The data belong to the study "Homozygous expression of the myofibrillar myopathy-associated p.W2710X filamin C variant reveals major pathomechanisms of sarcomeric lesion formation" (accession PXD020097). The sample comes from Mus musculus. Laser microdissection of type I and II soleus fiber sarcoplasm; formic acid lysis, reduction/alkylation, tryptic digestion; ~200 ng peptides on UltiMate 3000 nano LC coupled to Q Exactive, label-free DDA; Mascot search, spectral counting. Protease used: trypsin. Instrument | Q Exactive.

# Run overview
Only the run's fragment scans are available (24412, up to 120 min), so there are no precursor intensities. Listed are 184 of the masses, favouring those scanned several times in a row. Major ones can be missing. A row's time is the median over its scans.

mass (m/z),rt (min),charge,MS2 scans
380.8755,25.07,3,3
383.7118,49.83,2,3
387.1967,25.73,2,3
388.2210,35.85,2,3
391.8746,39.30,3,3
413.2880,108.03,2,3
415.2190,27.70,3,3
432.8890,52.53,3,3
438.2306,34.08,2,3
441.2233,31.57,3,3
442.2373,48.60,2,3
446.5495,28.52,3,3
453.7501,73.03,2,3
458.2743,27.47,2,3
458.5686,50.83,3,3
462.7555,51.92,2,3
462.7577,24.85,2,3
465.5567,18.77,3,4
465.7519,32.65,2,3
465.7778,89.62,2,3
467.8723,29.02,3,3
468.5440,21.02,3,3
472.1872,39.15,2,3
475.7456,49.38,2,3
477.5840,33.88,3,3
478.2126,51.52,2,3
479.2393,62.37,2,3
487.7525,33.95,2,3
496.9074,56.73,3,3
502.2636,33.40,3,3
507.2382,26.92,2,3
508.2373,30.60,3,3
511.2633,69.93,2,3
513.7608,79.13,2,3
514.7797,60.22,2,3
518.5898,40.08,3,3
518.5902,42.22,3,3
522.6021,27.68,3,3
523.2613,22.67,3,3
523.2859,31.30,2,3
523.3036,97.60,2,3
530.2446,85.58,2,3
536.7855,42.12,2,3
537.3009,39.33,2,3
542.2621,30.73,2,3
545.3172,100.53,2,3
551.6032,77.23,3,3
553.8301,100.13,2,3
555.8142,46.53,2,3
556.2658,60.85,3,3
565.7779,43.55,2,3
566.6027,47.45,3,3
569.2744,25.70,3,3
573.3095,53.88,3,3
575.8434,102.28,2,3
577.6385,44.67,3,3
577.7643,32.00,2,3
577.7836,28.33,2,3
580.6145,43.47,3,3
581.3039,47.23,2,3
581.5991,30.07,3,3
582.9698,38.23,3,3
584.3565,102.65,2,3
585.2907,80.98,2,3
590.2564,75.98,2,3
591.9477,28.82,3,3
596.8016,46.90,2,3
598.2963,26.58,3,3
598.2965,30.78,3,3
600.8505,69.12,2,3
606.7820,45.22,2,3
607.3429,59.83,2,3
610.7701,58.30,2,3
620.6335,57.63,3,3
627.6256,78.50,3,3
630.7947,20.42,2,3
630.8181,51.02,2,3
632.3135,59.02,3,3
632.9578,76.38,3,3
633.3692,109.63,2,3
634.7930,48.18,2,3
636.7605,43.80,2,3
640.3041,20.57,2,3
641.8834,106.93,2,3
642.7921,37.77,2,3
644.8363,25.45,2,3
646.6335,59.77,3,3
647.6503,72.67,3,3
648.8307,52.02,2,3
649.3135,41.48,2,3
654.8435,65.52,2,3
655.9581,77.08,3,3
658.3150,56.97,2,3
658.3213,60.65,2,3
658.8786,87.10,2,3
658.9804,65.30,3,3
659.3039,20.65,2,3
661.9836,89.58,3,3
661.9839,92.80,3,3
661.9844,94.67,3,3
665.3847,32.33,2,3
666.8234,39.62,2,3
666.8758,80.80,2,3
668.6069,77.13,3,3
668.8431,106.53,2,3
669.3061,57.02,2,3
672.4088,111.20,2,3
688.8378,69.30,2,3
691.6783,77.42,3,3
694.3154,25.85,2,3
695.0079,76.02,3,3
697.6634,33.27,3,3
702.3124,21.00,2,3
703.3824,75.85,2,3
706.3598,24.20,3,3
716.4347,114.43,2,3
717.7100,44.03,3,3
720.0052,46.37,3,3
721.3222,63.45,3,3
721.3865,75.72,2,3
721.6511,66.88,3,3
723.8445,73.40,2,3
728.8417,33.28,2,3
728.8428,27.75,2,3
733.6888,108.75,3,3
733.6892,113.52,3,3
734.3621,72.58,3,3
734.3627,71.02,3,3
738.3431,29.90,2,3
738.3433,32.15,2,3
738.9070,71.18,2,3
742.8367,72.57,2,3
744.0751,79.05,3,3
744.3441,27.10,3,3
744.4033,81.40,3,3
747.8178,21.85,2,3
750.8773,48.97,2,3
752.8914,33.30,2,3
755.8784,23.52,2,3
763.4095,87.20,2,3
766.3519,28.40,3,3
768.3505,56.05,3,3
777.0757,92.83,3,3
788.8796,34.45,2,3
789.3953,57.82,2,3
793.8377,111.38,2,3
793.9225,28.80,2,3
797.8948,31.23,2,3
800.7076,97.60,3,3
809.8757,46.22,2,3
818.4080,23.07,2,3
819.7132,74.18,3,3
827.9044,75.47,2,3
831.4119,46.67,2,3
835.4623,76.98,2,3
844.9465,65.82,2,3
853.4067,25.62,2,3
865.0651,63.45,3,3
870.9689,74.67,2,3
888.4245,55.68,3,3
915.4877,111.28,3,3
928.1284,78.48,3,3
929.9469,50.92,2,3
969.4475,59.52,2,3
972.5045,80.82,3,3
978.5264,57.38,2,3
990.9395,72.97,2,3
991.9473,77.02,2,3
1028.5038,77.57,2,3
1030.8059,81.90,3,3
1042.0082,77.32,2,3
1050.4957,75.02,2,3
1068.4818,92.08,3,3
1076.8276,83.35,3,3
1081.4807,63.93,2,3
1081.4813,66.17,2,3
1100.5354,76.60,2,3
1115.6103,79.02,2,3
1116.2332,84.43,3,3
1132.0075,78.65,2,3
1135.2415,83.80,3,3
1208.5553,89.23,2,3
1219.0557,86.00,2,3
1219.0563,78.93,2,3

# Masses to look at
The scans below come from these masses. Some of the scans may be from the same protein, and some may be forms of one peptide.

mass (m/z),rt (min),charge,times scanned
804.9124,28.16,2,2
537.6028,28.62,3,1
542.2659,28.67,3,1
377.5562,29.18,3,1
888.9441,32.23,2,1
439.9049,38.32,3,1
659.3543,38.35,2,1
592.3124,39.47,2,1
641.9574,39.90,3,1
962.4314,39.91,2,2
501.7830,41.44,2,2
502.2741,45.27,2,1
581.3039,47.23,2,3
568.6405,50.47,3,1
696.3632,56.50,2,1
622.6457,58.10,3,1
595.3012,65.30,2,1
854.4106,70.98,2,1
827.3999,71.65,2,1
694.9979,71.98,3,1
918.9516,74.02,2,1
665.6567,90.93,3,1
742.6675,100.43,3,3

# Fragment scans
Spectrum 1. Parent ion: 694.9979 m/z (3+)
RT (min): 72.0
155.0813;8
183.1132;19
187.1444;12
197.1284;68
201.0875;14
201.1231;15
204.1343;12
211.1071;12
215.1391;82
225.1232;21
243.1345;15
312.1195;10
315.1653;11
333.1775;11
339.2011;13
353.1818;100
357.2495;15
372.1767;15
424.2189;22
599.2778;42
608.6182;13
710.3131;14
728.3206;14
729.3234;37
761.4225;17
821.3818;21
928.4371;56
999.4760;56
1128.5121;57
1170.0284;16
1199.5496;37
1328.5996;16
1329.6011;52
Plausible peptides:
1. ELQAALEEAEASLEHEEGK (possible, 50%)
2. EIQAALEEAEASLEHEEGK (possible, 50%)
The sequence fits with Ile and with Leu.
Labelled peaks for the first candidate: {"b3-H2O+": 353.18, "a2+": 215.14, "y10+": 1128.51, "y9+": 999.48, "y8+": 928.44, "y5+": 599.28, "y11+": 1199.55, "y13++": 729.32, "b4-H2O+": 424.22, "y15++": 821.38, "b2-H2O+": 225.12, "internal SL-H2O": 183.11, "y12+": 1328.60, "internal SL": 201.12, "internal LEE": 372.18, "b2+": 243.13, "y6+": 728.32, "y6-H2O+": 710.31, "internal EA": 201.09, "y2+": 204.13, "y3+": 333.18, "y3-H2O+": 315.17}

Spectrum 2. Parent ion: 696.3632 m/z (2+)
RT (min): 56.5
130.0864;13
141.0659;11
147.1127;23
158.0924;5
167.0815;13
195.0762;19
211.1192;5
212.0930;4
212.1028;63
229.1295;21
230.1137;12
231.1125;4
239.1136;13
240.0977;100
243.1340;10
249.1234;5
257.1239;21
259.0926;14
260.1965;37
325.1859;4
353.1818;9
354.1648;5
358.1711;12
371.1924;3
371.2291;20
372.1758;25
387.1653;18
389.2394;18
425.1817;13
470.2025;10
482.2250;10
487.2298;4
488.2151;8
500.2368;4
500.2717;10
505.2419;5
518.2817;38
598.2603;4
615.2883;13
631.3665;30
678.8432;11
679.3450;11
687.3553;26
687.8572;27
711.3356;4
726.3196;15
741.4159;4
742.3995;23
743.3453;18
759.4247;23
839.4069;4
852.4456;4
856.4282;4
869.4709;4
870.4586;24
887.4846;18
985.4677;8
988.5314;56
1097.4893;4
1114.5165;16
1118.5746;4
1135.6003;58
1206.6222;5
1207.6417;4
Plausible peptides:
1. (cam)-QAFTQQIEELK (likely, 65%)
Labelled peaks: {"b2-NH3+": 240.10, "internal TQ-H2O": 212.10, "y9+": 1135.60, "y8+": 988.53, "y4+": 518.28, "y2+": 260.20, "y5+": 631.37, "prec-H2O++ isotope": 687.86, "prec-H2O++": 687.36, "internal IEE": 372.18, "y7-NH3+": 870.46, "y1+": 147.11, "y6-NH3+": 742.40, "y6+": 759.42, "b2+": 257.12, "a2+": 229.13, "y3-H2O+": 371.23, "b3-NH3+": 387.17, "y7+": 887.48, "y3+": 389.24, "b6-H2O+": 743.35, "b9-H2O+": 1114.52, "internal EE": 259.09, "b5-H2O+": 615.29, "y1-NH3+": 130.09, "b2-H2O+": 239.11, "internal TQQ": 358.17, "internal TQ": 230.11, "internal IE": 243.13, "y4-H2O+": 500.27, "internal QIE-H2O": 353.18, "b4-NH3+": 488.22, "b8-H2O+": 985.47, "internal FT": 249.12, "internal IEE-H2O": 354.16, "b4+": 505.24, "a1+": 158.09, "b4-H2O+": 487.23, "internal QIEE": 500.24, "y7-H2O+": 869.47, "internal FT-H2O": 231.11, "b7-H2O+": 856.43, "y6-H2O+": 741.42, "y9-NH3+": 1118.57, "internal QIE": 371.19}

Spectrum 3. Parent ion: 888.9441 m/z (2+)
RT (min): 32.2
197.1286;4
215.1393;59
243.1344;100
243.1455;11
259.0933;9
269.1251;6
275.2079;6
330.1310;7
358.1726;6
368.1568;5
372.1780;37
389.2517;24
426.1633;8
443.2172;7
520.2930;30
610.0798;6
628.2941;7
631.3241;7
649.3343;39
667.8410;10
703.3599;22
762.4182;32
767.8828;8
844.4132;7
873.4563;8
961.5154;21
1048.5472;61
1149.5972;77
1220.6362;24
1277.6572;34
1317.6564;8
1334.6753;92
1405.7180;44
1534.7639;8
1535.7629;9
Plausible peptides:
1. LEEAGGATSAQIEMNKK (confident, 99%)
Labelled peaks: {"b2+": 243.13, "y13+": 1334.68, "y10+": 1149.60, "y9+": 1048.55, "a2+": 215.14, "y14+": 1405.72, "y5+": 649.33, "b3+": 372.18, "y12+": 1277.66, "y6+": 762.42, "y4+": 520.29, "y3+": 389.25, "y11+": 1220.64, "y14++": 703.36, "y8+": 961.52, "internal NK": 243.15, "y13++": 667.84, "y15+ isotope": 1535.76, "internal EE": 259.09, "y15++": 767.88, "y15+": 1534.76, "y13-NH3+": 1317.66, "y7-NH3+": 873.46, "internal EEA": 330.13, "b4+": 443.22, "b7+": 628.29, "y5-H2O+": 631.32, "y2+": 275.21}

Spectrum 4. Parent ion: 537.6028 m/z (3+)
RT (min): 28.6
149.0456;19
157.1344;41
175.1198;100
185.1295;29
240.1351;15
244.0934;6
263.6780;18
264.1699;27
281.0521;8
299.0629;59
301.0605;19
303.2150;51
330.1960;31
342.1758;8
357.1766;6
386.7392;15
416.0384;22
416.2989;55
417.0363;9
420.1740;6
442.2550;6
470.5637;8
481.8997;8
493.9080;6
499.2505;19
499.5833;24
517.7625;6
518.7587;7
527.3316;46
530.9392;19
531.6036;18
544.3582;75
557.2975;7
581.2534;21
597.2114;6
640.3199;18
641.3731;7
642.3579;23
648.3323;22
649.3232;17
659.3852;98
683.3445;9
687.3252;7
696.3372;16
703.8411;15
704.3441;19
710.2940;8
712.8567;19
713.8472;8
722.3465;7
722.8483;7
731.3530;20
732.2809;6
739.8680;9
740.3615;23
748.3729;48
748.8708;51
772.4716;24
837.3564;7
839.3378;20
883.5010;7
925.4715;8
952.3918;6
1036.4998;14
Plausible peptides:
1. IAEKDEEIDQLKR with an aluminium ion in place of three protons (+23.958 Da); the site is not settled (probable, 90%)
Labelled peaks: {"y1+": 175.12, "y5+": 659.39, "y4+": 544.36, "y3+": 416.30, "y2+": 303.22, "y4-NH3+": 527.33, "a2+": 157.13, "y5++": 330.20, "b2+": 185.13, "y4-NH3++": 264.17, "y6+": 772.47, "y12-H2O++": 740.36, "y5-NH3+": 642.36, "b5+": 581.25, "b7+": 839.34, "y10-H2O++": 640.32, "prec-H2O+++": 531.60, "y10++": 649.32, "y6++": 386.74, "y11++": 713.85, "b6+": 710.29, "y5-H2O+": 641.37, "y7-H2O+": 883.50, "y7-H2O++": 442.26, "internal IDQ": 357.18, "internal DQ": 244.09, "b7++": 420.17}

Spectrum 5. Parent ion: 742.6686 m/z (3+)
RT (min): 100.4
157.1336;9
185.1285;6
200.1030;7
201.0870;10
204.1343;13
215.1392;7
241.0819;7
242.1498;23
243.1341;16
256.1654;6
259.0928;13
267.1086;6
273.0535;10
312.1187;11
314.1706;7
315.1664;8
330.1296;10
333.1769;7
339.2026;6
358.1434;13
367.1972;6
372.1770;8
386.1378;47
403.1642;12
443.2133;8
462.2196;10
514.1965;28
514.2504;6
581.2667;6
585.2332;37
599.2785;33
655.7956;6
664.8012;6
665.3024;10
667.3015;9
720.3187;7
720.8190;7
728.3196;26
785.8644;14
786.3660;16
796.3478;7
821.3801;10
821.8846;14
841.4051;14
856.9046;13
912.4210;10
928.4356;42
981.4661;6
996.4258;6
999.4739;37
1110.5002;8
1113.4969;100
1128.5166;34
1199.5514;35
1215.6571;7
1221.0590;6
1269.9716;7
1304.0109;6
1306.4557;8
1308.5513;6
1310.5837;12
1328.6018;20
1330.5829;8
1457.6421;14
Plausible peptides:
1. C(cam)ELQ(-nh3)AALEEAEASLEHEEGK (unlikely, 35%)
2. C(cam)EIQ(-nh3)AALEEAEASLEHEEGK (unlikely, 35%)
The sequence fits with Ile and with Leu.
Labelled peaks for the first candidate: {"prec++": 1113.50, "y8+": 928.44, "y9+": 999.47, "b5+": 585.23, "y11+": 1199.55, "y10+": 1128.52, "y5+": 599.28, "b4+": 514.20, "y6+": 728.32, "y12+": 1328.60, "internal EL": 243.13, "y14++ isotope": 786.37, "y15++ isotope": 821.88, "y14++": 785.86, "y7+": 841.41, "y13+": 1457.64, "internal EE": 259.09, "y16++": 856.90, "y2+": 204.13, "b3+": 403.16, "y12-H2O+": 1310.58, "internal EEA-H2O": 312.12, "y12++ isotope": 665.30, "y17++": 912.42, "y15++": 821.38, "y4+": 462.22, "internal EEA": 330.13, "internal EA": 201.09, "internal AL-CO": 157.13, "internal LEE": 372.18, "y3-H2O+": 315.17, "y10-H2O+": 1110.50, "internal ALEE": 443.21, "y13-H2O++ isotope": 720.82, "internal EL-CO": 215.14, "y3+": 333.18, "internal EE-H2O": 241.08, "y13-H2O++": 720.32, "internal ALE": 314.17, "y12++": 664.80, "y5-H2O+": 581.27, "internal AL": 185.13, "y9-H2O+": 981.47, "internal EH": 267.11, "internal AAL": 256.17, "internal LQ(-nh3)AA": 367.20, "y12-H2O++": 655.80}

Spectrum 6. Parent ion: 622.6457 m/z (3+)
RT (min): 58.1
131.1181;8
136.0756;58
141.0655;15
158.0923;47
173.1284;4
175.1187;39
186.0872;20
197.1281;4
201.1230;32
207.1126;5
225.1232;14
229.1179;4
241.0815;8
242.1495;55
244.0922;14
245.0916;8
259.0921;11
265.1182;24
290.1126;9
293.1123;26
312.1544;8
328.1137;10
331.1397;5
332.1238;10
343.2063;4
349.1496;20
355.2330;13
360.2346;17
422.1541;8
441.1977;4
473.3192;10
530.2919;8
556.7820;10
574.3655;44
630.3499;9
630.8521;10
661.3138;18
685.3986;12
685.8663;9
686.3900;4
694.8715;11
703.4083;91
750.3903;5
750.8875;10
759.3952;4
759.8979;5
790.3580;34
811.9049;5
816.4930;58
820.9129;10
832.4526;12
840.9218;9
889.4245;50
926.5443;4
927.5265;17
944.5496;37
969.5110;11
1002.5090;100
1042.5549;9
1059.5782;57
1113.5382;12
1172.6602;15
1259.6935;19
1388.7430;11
Plausible peptides:
1. NAYEESLDQLETLK(cam)R (probable, 90%)
Labelled peaks: {"y5+": 703.41, "y6+": 816.49, "Imm-Y": 136.08, "y8+": 1059.58, "internal QL": 242.15, "a2+": 158.09, "y4+": 574.37, "y1+": 175.12, "y7+": 944.55, "internal SL": 201.12, "internal YE": 293.11, "internal YE-CO": 265.12, "b3+": 349.15, "b2+": 186.09, "y10+": 1259.69, "y2+": 360.23, "y7-NH3+": 927.53, "y9+": 1172.66, "internal DQ": 244.09, "y5-H2O+": 685.40, "internal EE": 259.09, "y11+": 1388.74, "y11++": 694.87, "y10++ isotope": 630.85, "b3-NH3+": 332.12, "y3+": 473.32, "y13++": 840.92, "y11-H2O++": 685.87, "y10++": 630.35, "y8-NH3+": 1042.55, "y8++": 530.29, "internal EE-H2O": 241.08, "internal YEE": 422.15, "y12-H2O++": 750.39, "y12++ isotope": 759.90, "b3-H2O+": 331.14, "internal SL-CO": 173.13, "internal LD": 229.12, "y7-H2O+": 926.54, "y12++": 759.40, "y2-NH3+": 343.21}

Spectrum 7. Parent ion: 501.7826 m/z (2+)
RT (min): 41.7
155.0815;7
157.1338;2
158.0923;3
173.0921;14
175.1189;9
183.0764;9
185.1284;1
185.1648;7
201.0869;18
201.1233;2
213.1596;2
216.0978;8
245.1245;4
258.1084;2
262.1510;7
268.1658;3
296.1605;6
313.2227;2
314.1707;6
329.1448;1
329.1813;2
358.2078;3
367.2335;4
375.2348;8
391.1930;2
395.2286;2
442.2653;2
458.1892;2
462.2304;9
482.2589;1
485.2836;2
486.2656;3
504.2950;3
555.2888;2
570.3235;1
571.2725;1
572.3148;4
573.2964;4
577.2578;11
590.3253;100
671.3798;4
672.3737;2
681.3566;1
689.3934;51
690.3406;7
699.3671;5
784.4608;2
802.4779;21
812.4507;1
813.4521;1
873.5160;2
Plausible peptides:
1. EALVSQLSR (confident, 99%)
Labelled peaks: {"y5+": 590.33, "y6+": 689.39, "y7+": 802.48, "b2+": 201.09, "a2+": 173.09, "y1+": 175.12, "b2-H2O+": 183.08, "internal SQ": 216.10, "y3+": 375.23, "y2+": 262.15, "internal LV-CO": 185.16, "b3+": 314.17, "b3-H2O+": 296.16, "y6-H2O+": 671.38, "y5-H2O+": 572.31, "y5-NH3+": 573.30, "y2-NH3+": 245.12, "y3-NH3+": 358.21, "y1-NH3+": 158.09, "y4-NH3+": 486.27, "y4-H2O+": 485.28, "internal SQL": 329.18, "y8+": 873.52, "y6-NH3+": 672.37, "b4-H2O+": 395.23, "y7-H2O+": 784.46, "internal LS": 201.12, "internal LV": 213.16, "internal AL-CO": 157.13, "internal AL": 185.13, "b5-H2O+": 482.26}

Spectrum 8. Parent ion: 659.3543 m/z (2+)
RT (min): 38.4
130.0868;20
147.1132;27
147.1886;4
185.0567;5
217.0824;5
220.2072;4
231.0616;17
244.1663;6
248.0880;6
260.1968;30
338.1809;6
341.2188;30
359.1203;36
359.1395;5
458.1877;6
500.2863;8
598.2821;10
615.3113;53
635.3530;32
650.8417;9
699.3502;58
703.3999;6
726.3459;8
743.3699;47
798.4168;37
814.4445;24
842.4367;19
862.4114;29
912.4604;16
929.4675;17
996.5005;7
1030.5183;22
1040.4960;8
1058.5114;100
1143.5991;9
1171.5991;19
Plausible peptides:
1. RTLEDQVSELK (confident, 99%)
Labelled peaks: {"b9+": 1058.51, "b5+": 615.31, "b6+": 743.37, "y2+": 260.20, "y1+": 147.11, "a7+": 814.44, "a9+": 1030.52, "y1-NH3+": 130.09, "b7+": 842.44, "b10+": 1171.60, "b8+": 929.47, "b5-NH3+": 598.28, "y10-H2O+": 1143.60, "prec-NH3++": 650.84, "b9-H2O+": 1040.50, "b6-NH3+": 726.35, "b4+": 500.29, "y6+": 703.40, "internal SE": 217.08}

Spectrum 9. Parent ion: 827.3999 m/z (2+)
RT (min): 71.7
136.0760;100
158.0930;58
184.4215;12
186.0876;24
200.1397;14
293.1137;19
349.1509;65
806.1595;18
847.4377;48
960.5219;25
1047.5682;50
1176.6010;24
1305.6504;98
Relative to scan 6, the neutral mass is about 212.13 Da lighter. The peaks in common include that scan's b2+ and b3+. Shifted by that mass: scan 6's y8+ to 847.44 (y7+ here), y9+ to 960.52 (y8+ here), y10+ to 1047.57 (y9+ here), y11+ to 1176.60 (y10+ here).
Plausible peptides:
1. NAYEESLDQ(deam)LETLK (likely, 80%)
Labelled peaks: {"Imm-Y": 136.08, "y11+": 1305.65, "b3+": 349.15, "a2+": 158.09, "y9+": 1047.57, "y7+": 847.44, "y8+": 960.52, "b2+": 186.09, "y10+": 1176.60, "internal YE": 293.11}

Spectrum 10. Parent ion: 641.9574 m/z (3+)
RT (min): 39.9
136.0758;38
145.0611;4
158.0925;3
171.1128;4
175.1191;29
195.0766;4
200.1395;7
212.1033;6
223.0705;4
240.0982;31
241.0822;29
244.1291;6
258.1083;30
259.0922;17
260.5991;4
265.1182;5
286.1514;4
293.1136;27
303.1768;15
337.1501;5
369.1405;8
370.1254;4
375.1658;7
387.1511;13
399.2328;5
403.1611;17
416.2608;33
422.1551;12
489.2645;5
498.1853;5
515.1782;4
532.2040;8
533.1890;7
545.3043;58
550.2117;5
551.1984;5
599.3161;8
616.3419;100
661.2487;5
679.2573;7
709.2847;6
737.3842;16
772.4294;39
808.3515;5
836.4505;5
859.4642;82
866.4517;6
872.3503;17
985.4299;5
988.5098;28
Plausible peptides:
1. EQYEEEQESK(fo)AELQR (probable, 90%)
Labelled peaks: {"y5+": 616.34, "y7+": 859.46, "y4+": 545.30, "y6+": 772.43, "Imm-Y": 136.08, "y3+": 416.26, "b2-H2O+": 240.10, "b2+": 258.11, "y1+": 175.12, "b2-NH3+": 241.08, "y8+": 988.51, "internal YE": 293.11, "internal EE": 259.09, "b3-H2O+": 403.16, "y2+": 303.18, "internal EEQ": 387.15, "internal YEE": 422.16, "b4-H2O+": 532.20, "internal EEQ-H2O": 369.14, "y5-NH3+": 599.32, "b4-NH3+": 533.19, "b5+": 679.26, "internal SK(fo)": 244.13, "internal YE-CO": 265.12, "b5-H2O+": 661.25, "internal YEEE": 551.20, "y3-NH3+": 399.23, "b4+": 550.21, "y2-NH3+": 286.15, "y1-NH3+": 158.09}

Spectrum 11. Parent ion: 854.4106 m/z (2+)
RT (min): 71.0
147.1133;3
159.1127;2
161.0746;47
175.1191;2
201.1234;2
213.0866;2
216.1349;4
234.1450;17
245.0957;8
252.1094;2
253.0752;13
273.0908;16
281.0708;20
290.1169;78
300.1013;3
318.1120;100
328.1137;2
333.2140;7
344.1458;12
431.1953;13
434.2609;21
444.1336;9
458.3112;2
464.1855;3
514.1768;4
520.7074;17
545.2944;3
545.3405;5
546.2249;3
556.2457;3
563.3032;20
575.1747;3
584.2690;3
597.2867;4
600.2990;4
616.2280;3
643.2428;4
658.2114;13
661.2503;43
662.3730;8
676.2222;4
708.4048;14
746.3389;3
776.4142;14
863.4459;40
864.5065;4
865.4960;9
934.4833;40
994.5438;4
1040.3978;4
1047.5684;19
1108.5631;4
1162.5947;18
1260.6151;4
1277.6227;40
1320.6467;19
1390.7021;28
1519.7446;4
Plausible peptides:
1. (cam)-MEIDDLASNVETVSK (likely, 75%)
2. M(cam)EIDDLASNVETVSK (unlikely, 10%)
The doubt is over which residue is modified.
Labelled peaks for the first candidate: {"b2+": 318.11, "a2+": 290.12, "a1+": 161.07, "b5+": 661.25, "y8+": 863.45, "y9+": 934.48, "y12+": 1277.62, "y13+": 1390.70, "y4+": 434.26, "y5+": 563.30, "y10+": 1047.57, "y11+": 1162.59, "y2+": 234.15, "y7+": 776.41, "b3+": 431.20, "internal IDD": 344.15, "y6+": 662.37, "y3+": 333.21, "y14+": 1519.74, "b5-H2O+": 643.24, "y2-H2O+": 216.13, "y5-H2O+": 545.29, "b2-H2O+": 300.10, "y1+": 147.11, "b4+": 546.22, "internal TV": 201.12}

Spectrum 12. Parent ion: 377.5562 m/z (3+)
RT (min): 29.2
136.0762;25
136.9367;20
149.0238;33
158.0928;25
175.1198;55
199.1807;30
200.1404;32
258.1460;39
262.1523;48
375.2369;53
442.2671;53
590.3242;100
Against scan 7, this peptide measures about 128.10 Da heavier. Recurring here: scan 7's y1+, y2+, y3+ and y5+. Shifted by that mass: scan 7's b3+ to 442.27 (b4+ here).
Plausible peptides:
1. KEALVSQLSR (confident, 99%)
Labelled peaks: {"y5+": 590.32, "y1+": 175.12, "y3+": 375.24, "b4+": 442.27, "y2+": 262.15, "b2+": 258.15, "y1-NH3+": 158.09}

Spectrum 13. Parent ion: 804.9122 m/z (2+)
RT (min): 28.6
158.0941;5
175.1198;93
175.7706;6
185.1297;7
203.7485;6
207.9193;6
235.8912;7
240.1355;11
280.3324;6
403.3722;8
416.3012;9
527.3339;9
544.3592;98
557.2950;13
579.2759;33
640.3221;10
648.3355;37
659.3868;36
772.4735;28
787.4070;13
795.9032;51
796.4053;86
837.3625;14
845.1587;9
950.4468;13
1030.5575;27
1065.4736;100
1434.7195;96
Compared with scan 4, the neutral mass is about 1.98 Da lighter. Recurring here: that scan's b2+, y1+, y3+, y4+, y5+ and y6+. Moved by the same mass: scan 4's b5+ to 579.28, b7+ to 837.36.
Plausible peptides:
1. IAEKDEEIDQLKR, carrying a sodium ion in place of a proton (+21.982 Da) at an undetermined site (probable, 90%)
Labelled peaks: {"b9+": 1065.47, "y4+": 544.36, "b12+": 1434.72, "y1+": 175.12, "prec-NH3++": 796.41, "prec-H2O++": 795.90, "y5+": 659.39, "b5+": 579.28, "y6+": 772.47, "y8+": 1030.56, "b7+": 837.36, "b8+": 950.45, "y4-NH3+": 527.33, "y3+": 416.30, "b2+": 185.13, "y1-NH3+": 158.09}

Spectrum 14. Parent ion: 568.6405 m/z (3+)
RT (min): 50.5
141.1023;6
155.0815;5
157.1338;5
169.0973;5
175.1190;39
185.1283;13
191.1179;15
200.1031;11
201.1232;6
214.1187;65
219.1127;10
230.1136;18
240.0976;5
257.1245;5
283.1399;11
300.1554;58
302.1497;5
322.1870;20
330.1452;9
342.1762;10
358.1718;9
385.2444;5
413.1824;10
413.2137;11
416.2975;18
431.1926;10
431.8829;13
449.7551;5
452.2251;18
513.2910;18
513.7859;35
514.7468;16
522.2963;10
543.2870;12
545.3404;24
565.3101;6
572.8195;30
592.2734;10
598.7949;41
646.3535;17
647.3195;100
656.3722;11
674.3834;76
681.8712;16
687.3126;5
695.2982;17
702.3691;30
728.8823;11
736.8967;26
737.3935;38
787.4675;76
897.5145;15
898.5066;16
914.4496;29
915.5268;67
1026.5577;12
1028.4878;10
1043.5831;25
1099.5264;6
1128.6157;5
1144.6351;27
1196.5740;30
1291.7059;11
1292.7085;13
Plausible peptides:
1. GK(fo)QAFTQQIEELKR (probable, 85%)
Labelled peaks: {"y6+": 787.47, "y5+": 674.38, "y7+": 915.53, "b2+": 214.12, "y1+": 175.12, "y12-NH3++": 737.39, "y8-NH3++": 513.79, "y9++": 572.82, "y9+": 1144.64, "y12-H2O++": 736.90, "y8+": 1043.58, "y4+": 545.34, "y3+": 416.30, "y8-H2O++": 513.29, "internal TQ": 230.11, "y10++": 646.35, "y7-NH3+": 898.51, "y11++": 681.87, "y7-H2O+": 897.51, "internal AF-CO": 191.12, "y10+ isotope": 1292.71, "y8-NH3+": 1026.56, "internal QA": 200.10, "y5-H2O+": 656.37, "b4+": 413.21, "y10+": 1291.71, "b3+": 342.18, "y8++": 522.30, "internal AF": 219.11, "internal TQQ": 358.17, "internal QQ": 257.12, "y7-NH3++": 449.76}

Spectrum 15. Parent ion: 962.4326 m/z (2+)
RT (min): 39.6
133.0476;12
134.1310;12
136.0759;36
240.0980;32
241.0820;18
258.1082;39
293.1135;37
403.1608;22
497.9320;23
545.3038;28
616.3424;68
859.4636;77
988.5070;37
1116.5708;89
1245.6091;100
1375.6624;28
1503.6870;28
The same neutral mass as scan 10, at another charge and at about the same time. Recurring here: that scan's b2+, y4+, y5+, y7+ and y8+.
Plausible peptides:
1. EQYEEEQESK(fo)AELQR (probable, 90%)
Labelled peaks: {"y10+": 1245.61, "y9+": 1116.57, "y7+": 859.46, "y5+": 616.34, "b2+": 258.11, "y8+": 988.51, "internal YE": 293.11, "Imm-Y": 136.08, "b2-H2O+": 240.10, "y4+": 545.30, "y12+": 1503.69, "b3-H2O+": 403.16, "b2-NH3+": 241.08}

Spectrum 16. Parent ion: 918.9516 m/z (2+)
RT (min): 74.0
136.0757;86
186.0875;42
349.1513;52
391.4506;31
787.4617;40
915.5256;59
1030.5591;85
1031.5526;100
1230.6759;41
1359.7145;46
Relative to scan 6, the neutral mass is about 29.03 Da lighter. Recurring here: scan 6's b2+ and b3+. Shifted by that mass: that scan's y6+ to 787.46, y7+ to 915.53, y8+ to 1030.56, y10+ to 1230.68, y11+ to 1359.71.
Plausible peptides:
1. NAYEESLDQLETLK(fo)R (probable, 85%)
Labelled peaks: {"Imm-Y": 136.08, "y8+": 1030.56, "y7+": 915.53, "b3+": 349.15, "y11+": 1359.71, "b2+": 186.09, "y10+": 1230.68, "y6+": 787.46}

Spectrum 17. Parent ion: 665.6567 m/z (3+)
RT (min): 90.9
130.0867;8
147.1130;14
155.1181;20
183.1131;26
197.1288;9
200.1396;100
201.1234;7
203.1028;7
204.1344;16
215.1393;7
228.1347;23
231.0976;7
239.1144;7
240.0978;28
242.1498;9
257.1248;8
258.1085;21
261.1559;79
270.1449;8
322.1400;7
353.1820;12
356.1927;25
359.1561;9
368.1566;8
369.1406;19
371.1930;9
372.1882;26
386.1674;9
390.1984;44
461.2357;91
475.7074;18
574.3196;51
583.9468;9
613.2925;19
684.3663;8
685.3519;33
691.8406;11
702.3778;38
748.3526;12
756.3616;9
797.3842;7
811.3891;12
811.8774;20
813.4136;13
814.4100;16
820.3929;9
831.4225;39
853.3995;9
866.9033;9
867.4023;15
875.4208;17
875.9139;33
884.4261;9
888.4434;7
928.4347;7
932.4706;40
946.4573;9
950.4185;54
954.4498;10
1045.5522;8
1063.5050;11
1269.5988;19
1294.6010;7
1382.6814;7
Plausible peptides:
1. NLQQEISDLTEQIAEGGK plus a sodium ion in place of a proton (+21.982 Da), site not determined (probable, 90%)
Labelled peaks: {"a2+": 200.14, "y5+": 461.24, "y3+": 261.16, "b8+": 950.42, "y6+": 574.32, "y4+": 390.20, "y9+": 932.47, "y8+": 831.42, "y7+": 702.38, "y16-NH3++": 875.91, "y7-NH3+": 685.35, "internal QE-H2O": 240.10, "y4-H2O+": 372.19, "internal IS-H2O": 183.11, "b3+": 356.19, "b2+": 228.13, "internal QE": 258.11, "y15-NH3++": 811.88, "y12+": 1269.60, "b5+": 613.29, "y16-H2O++": 875.42, "y2+": 204.13, "y1+": 147.11, "b7+": 813.41, "y15-H2O++": 811.39, "internal QEI-H2O": 353.18, "b9+": 1063.51, "y13++": 691.84, "y16++": 884.43, "internal TEQ": 359.16, "internal QQE": 386.17, "internal QEI": 371.19, "y14++": 756.36, "internal LT-H2O": 197.13, "internal LQ": 242.15, "y15++": 820.39, "y7-H2O+": 684.37, "internal QQE-H2O": 368.16, "internal QQ": 257.12, "y10+": 1045.55, "y1-NH3+": 130.09, "internal IS": 201.12, "internal LT": 215.14, "y13+": 1382.68, "internal TE-CO": 203.10, "internal TE": 231.10}

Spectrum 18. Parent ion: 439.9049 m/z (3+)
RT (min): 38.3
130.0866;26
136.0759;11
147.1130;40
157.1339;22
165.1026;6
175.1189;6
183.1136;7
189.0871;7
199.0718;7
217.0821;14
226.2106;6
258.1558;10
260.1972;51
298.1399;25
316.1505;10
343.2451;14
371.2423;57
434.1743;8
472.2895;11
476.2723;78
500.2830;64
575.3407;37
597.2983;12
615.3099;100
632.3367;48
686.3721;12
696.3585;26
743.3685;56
Same neutral mass as scan 8, at another charge and at about the same time. Recurring here: that scan's b4+, b5+, b6+, y1+ and y2+.
Plausible peptides:
1. RTLEDQVSELK (confident, 99%)
Labelled peaks: {"b5+": 615.31, "y4+": 476.27, "b4+": 500.28, "b3+": 371.24, "b6+": 743.37, "y2+": 260.20, "y1+": 147.11, "y5+": 575.34, "y1-NH3+": 130.09, "internal VSE-H2O": 298.14, "a3+": 343.25, "internal SE": 217.08, "y6-NH3+": 686.37, "b5-H2O+": 597.30, "a4+": 472.29, "internal VSE": 316.15, "b2+": 258.16, "internal SE-H2O": 199.07, "internal SE-CO": 189.09}

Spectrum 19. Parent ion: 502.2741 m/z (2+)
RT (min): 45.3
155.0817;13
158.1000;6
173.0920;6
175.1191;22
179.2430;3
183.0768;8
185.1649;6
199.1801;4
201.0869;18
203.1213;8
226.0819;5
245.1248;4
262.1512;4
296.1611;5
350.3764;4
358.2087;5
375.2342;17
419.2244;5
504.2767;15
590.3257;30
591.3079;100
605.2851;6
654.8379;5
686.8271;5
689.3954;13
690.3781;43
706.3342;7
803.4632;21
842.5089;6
Against scan 7, the neutral mass is about 0.98 Da heavier. The peaks in common include that scan's b2+, y1+, y2+ and y3+. Moved by the same mass: that scan's y5+ to 591.31, y6+ to 690.38, y7+ to 803.46.
Plausible peptides:
1. EALVSQ(deam)LSR (confident, 99%)
Labelled peaks: {"y5+": 591.31, "y6+": 690.38, "y1+": 175.12, "y7+": 803.46, "b2+": 201.09, "y3+": 375.23, "y4+": 504.28, "b2-H2O+": 183.08, "a2+": 173.09, "y3-NH3+": 358.21, "y5++": 296.16, "y2+": 262.15, "y2-NH3+": 245.12}

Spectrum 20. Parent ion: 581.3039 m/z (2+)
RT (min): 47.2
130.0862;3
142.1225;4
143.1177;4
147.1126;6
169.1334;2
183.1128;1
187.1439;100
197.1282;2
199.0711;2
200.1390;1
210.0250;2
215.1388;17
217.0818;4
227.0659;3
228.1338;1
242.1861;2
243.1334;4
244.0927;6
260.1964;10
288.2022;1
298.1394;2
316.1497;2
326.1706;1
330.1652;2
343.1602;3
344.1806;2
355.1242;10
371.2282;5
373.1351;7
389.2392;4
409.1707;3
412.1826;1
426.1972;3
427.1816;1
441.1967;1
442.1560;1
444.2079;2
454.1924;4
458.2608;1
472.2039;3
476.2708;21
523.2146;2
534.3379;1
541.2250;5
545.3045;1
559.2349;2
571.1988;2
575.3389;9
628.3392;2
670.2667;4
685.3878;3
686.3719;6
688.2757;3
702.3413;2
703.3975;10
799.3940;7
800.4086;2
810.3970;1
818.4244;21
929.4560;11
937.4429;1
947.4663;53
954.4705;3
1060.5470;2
Against scan 18, the neutral mass is about 156.10 Da lighter. Shared peaks include that scan's y1+, y2+, y4+ and y5+. Shifted by that mass: scan 18's b3+ to 215.14 (b2+ here), b4+ to 344.18 (b3+ here).
Plausible peptides:
1. TLEDQVSELK (confident, 99%)
Labelled peaks: {"a2+": 187.14, "y8+": 947.47, "y4+": 476.27, "y7+": 818.42, "b2+": 215.14, "y8-H2O+": 929.46, "y6+": 703.40, "y2+": 260.20, "internal EDQ-H2O": 355.12, "y5+": 575.34, "internal EDQ": 373.14, "y6-NH3+": 686.37, "internal DQ": 244.09, "y1+": 147.11, "y3-H2O+": 371.23, "internal SE": 217.08, "internal LE": 243.13, "y3+": 389.24, "y1-NH3+": 130.09, "internal EDQV": 472.20, "internal DQV": 343.16, "y6-H2O+": 685.39, "internal VSE-H2O": 298.14, "y9+": 1060.55, "internal SE-H2O": 199.07, "internal VSE": 316.15, "y2-H2O+": 242.19, "y7-H2O+": 800.41, "b3+": 344.18, "internal QVSE": 444.21, "b2-H2O+": 197.13, "internal SEL": 330.17, "internal QV-CO": 200.14, "y4-H2O+": 458.26, "b3-H2O+": 326.17, "b4-H2O+": 441.20, "internal QV": 228.13}

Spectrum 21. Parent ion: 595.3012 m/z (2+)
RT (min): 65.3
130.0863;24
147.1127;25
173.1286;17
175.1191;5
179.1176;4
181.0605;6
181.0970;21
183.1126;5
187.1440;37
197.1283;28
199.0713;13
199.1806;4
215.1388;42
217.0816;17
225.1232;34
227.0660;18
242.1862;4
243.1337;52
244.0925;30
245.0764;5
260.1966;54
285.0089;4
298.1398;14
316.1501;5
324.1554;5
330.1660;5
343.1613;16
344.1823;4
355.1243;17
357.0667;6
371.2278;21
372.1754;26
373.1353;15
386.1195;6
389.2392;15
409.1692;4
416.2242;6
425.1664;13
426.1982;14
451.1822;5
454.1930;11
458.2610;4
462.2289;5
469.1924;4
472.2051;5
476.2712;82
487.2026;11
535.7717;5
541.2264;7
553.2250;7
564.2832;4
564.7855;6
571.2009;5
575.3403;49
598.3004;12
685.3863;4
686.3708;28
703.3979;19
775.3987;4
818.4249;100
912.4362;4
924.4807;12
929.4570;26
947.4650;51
Against scan 20, this peptide measures about 27.99 Da heavier. Recurring here: that scan's y1+, y2+, y3+, y4+, y5+, y6+, y7+ and y8+. Shifted by that mass: that scan's b2+ to 243.13, b3+ to 372.18.
Plausible peptides:
1. (fo)-TLEDQVSELK (likely, 80%)
2. T(fo)LEDQVSELK (unlikely, 5%)
The doubt is over which residue is modified.
Labelled peaks for the first candidate: {"y7+": 818.42, "y4+": 476.27, "y2+": 260.20, "b2+": 243.13, "y8+": 947.47, "y5+": 575.34, "a2+": 215.14, "b2-H2O+": 225.12, "internal DQ": 244.09, "y6-NH3+": 686.37, "y8-H2O+": 929.46, "b3+": 372.18, "y1+": 147.11, "y1-NH3+": 130.09, "y3-H2O+": 371.23, "y6+": 703.40, "internal ED-H2O": 227.07, "internal EDQ-H2O": 355.12, "internal SE": 217.08, "internal DQV": 343.16, "internal EDQ": 373.14, "y3+": 389.24, "internal VSE-H2O": 298.14, "internal SE-H2O": 199.07, "b4+": 487.20, "internal ED": 245.08, "internal VSE": 316.15, "internal SEL": 330.17, "internal EDQV": 472.21, "y4-H2O+": 458.26, "y6-H2O+": 685.39, "y2-H2O+": 242.19, "a3+": 344.18, "b4-H2O+": 469.19}

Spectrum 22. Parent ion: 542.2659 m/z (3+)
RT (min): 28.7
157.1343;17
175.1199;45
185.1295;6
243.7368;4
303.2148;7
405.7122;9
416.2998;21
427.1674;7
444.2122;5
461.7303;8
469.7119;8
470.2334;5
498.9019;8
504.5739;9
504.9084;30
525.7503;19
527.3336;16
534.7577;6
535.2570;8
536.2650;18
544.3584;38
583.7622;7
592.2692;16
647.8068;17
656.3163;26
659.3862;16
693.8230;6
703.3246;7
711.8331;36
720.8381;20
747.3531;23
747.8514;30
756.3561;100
Against scan 4, this peptide measures about 13.99 Da heavier. Shared peaks include scan 4's b2+, y1+, y2+, y3+, y4+ and y5+. Moved by the same mass, divided by the ion's charge: that scan's b7++ to 427.17, y10++ to 656.32, y11++ to 720.84.
Plausible peptides:
1. IAEKDEEIDQLKR plus a calcium ion in place of two protons (+37.947 Da), site not determined (probable, 90%)
Labelled peaks: {"y12++": 756.36, "y1+": 175.12, "y4+": 544.36, "y11-H2O++": 711.83, "y12-H2O++ isotope": 747.85, "y10++": 656.32, "y12-H2O++": 747.35, "y3+": 416.30, "y11++": 720.84, "y8-H2O++": 525.75, "prec-H2O+++": 536.27, "a2+": 157.13, "y10-NH3++": 647.81, "y5+": 659.39, "y4-NH3+": 527.33, "y9++": 592.27, "y12+++": 504.57, "y8++ isotope": 535.26, "b7++": 427.17, "y2+": 303.21, "b2+": 185.13, "y8++": 534.76, "y7++": 470.23, "internal AEKD": 444.21}

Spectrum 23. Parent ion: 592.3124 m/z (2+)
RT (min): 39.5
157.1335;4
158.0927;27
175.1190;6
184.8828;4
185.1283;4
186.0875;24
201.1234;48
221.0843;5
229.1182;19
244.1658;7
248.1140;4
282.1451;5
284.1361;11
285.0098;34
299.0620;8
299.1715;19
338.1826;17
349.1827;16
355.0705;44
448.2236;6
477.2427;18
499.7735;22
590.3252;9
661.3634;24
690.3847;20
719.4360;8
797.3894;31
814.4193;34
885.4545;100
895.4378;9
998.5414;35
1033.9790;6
Plausible peptides:
1. NALAH(ox)ALQSSR (probable, 90%)
Labelled peaks: {"y8+": 885.45, "y9+": 998.54, "y7+": 814.42, "y7-NH3+": 797.39, "a2+": 158.09, "y6+": 661.36, "b2+": 186.09, "y9++": 499.77, "b3+": 299.17, "y4+": 477.24, "internal LAH(ox)": 338.18, "y3+": 349.18, "y5+": 590.33, "y1+": 175.12, "b3-NH3+": 282.15, "internal AL-CO": 157.13, "internal AL": 185.13}

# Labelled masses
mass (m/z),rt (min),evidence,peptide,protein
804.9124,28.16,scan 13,"IAEKDEEIDQLKR plus a sodium ion in place of a proton (+21.982 Da), site not determined",Myh2 (or a close relative)
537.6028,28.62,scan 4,"IAEKDEEIDQLKR plus an aluminium ion in place of three protons (+23.958 Da), site not determined",Myh2 (or a close relative)
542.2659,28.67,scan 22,IAEKDEEIDQLKR with a calcium ion in place of two protons (+37.947 Da); the site is not settled,Myh2 (or a close relative)
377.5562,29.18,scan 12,KEALVSQLSR,Myh2
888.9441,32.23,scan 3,LEEAGGATSAQIEMNKK,Myh2 (or a close relative)
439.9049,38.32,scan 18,RTLEDQVSELK,Myh2 (or a close relative)
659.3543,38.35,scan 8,RTLEDQVSELK,Myh2 (or a close relative)
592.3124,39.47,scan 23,NALAH(ox)ALQSSR,Myh2 (or a close relative)
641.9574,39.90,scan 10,EQYEEEQESK(fo)AELQR,Myh2
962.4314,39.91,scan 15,EQYEEEQESK(fo)AELQR,Myh2
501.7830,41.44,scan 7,EALVSQLSR,Myh2
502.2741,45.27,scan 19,EALVSQ(deam)LSR,Myh2
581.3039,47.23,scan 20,TLEDQVSELK,Myh2 (or a close relative)
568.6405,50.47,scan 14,GK(fo)QAFTQQIEELKR,Myh2 (or a close relative)
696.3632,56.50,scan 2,(cam)-QAFTQQIEELK (uncertain),"Myh2 (or a close relative), if the peptide is right"
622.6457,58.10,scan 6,NAYEESLDQLETLK(cam)R,Myh2 (or a close relative)
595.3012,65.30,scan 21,(fo)-TLEDQVSELK (site uncertain),Myh2 (or a close relative)
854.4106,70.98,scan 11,(cam)-MEIDDLASNVETVSK (site uncertain),Myh2
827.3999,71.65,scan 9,NAYEESLDQ(deam)LETLK (uncertain),"Myh2 (or a close relative), if the peptide is right"
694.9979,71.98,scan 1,ELQAALEEAEASLEHEEGK (I or L uncertain),Myh2 (or a close relative)
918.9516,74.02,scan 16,NAYEESLDQLETLK(fo)R,Myh2 (or a close relative)
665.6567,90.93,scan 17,NLQQEISDLTEQIAEGGK with a sodium ion in place of a proton (+21.982 Da) (unlocalised),Myh2 (or a close relative)
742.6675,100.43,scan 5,C(cam)ELQ(-nh3)AALEEAEASLEHEEGK (only a guess),"Myh2 (or a close relative), if the peptide is right"

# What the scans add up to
- Scans 1, 3, 4, 6, 7, 8, 10, 11, 12, 13, 14, 15, 16, 17, 18, 19, 20, 21, 22 and 23: 13 peptides of Myosin-2 (Myh2, G3UW82). These scans cover residues 1157-1173, 1233-1247, 1257-1267, 1301-1324, 1334-1344, 1352-1366, 1493-1507, 1511-1528, 1546-1564 and 1583-1595 of its 1942 residues. 9 of the peptides could also come from a close relative. Scans 2, 5 and 9 may belong here too.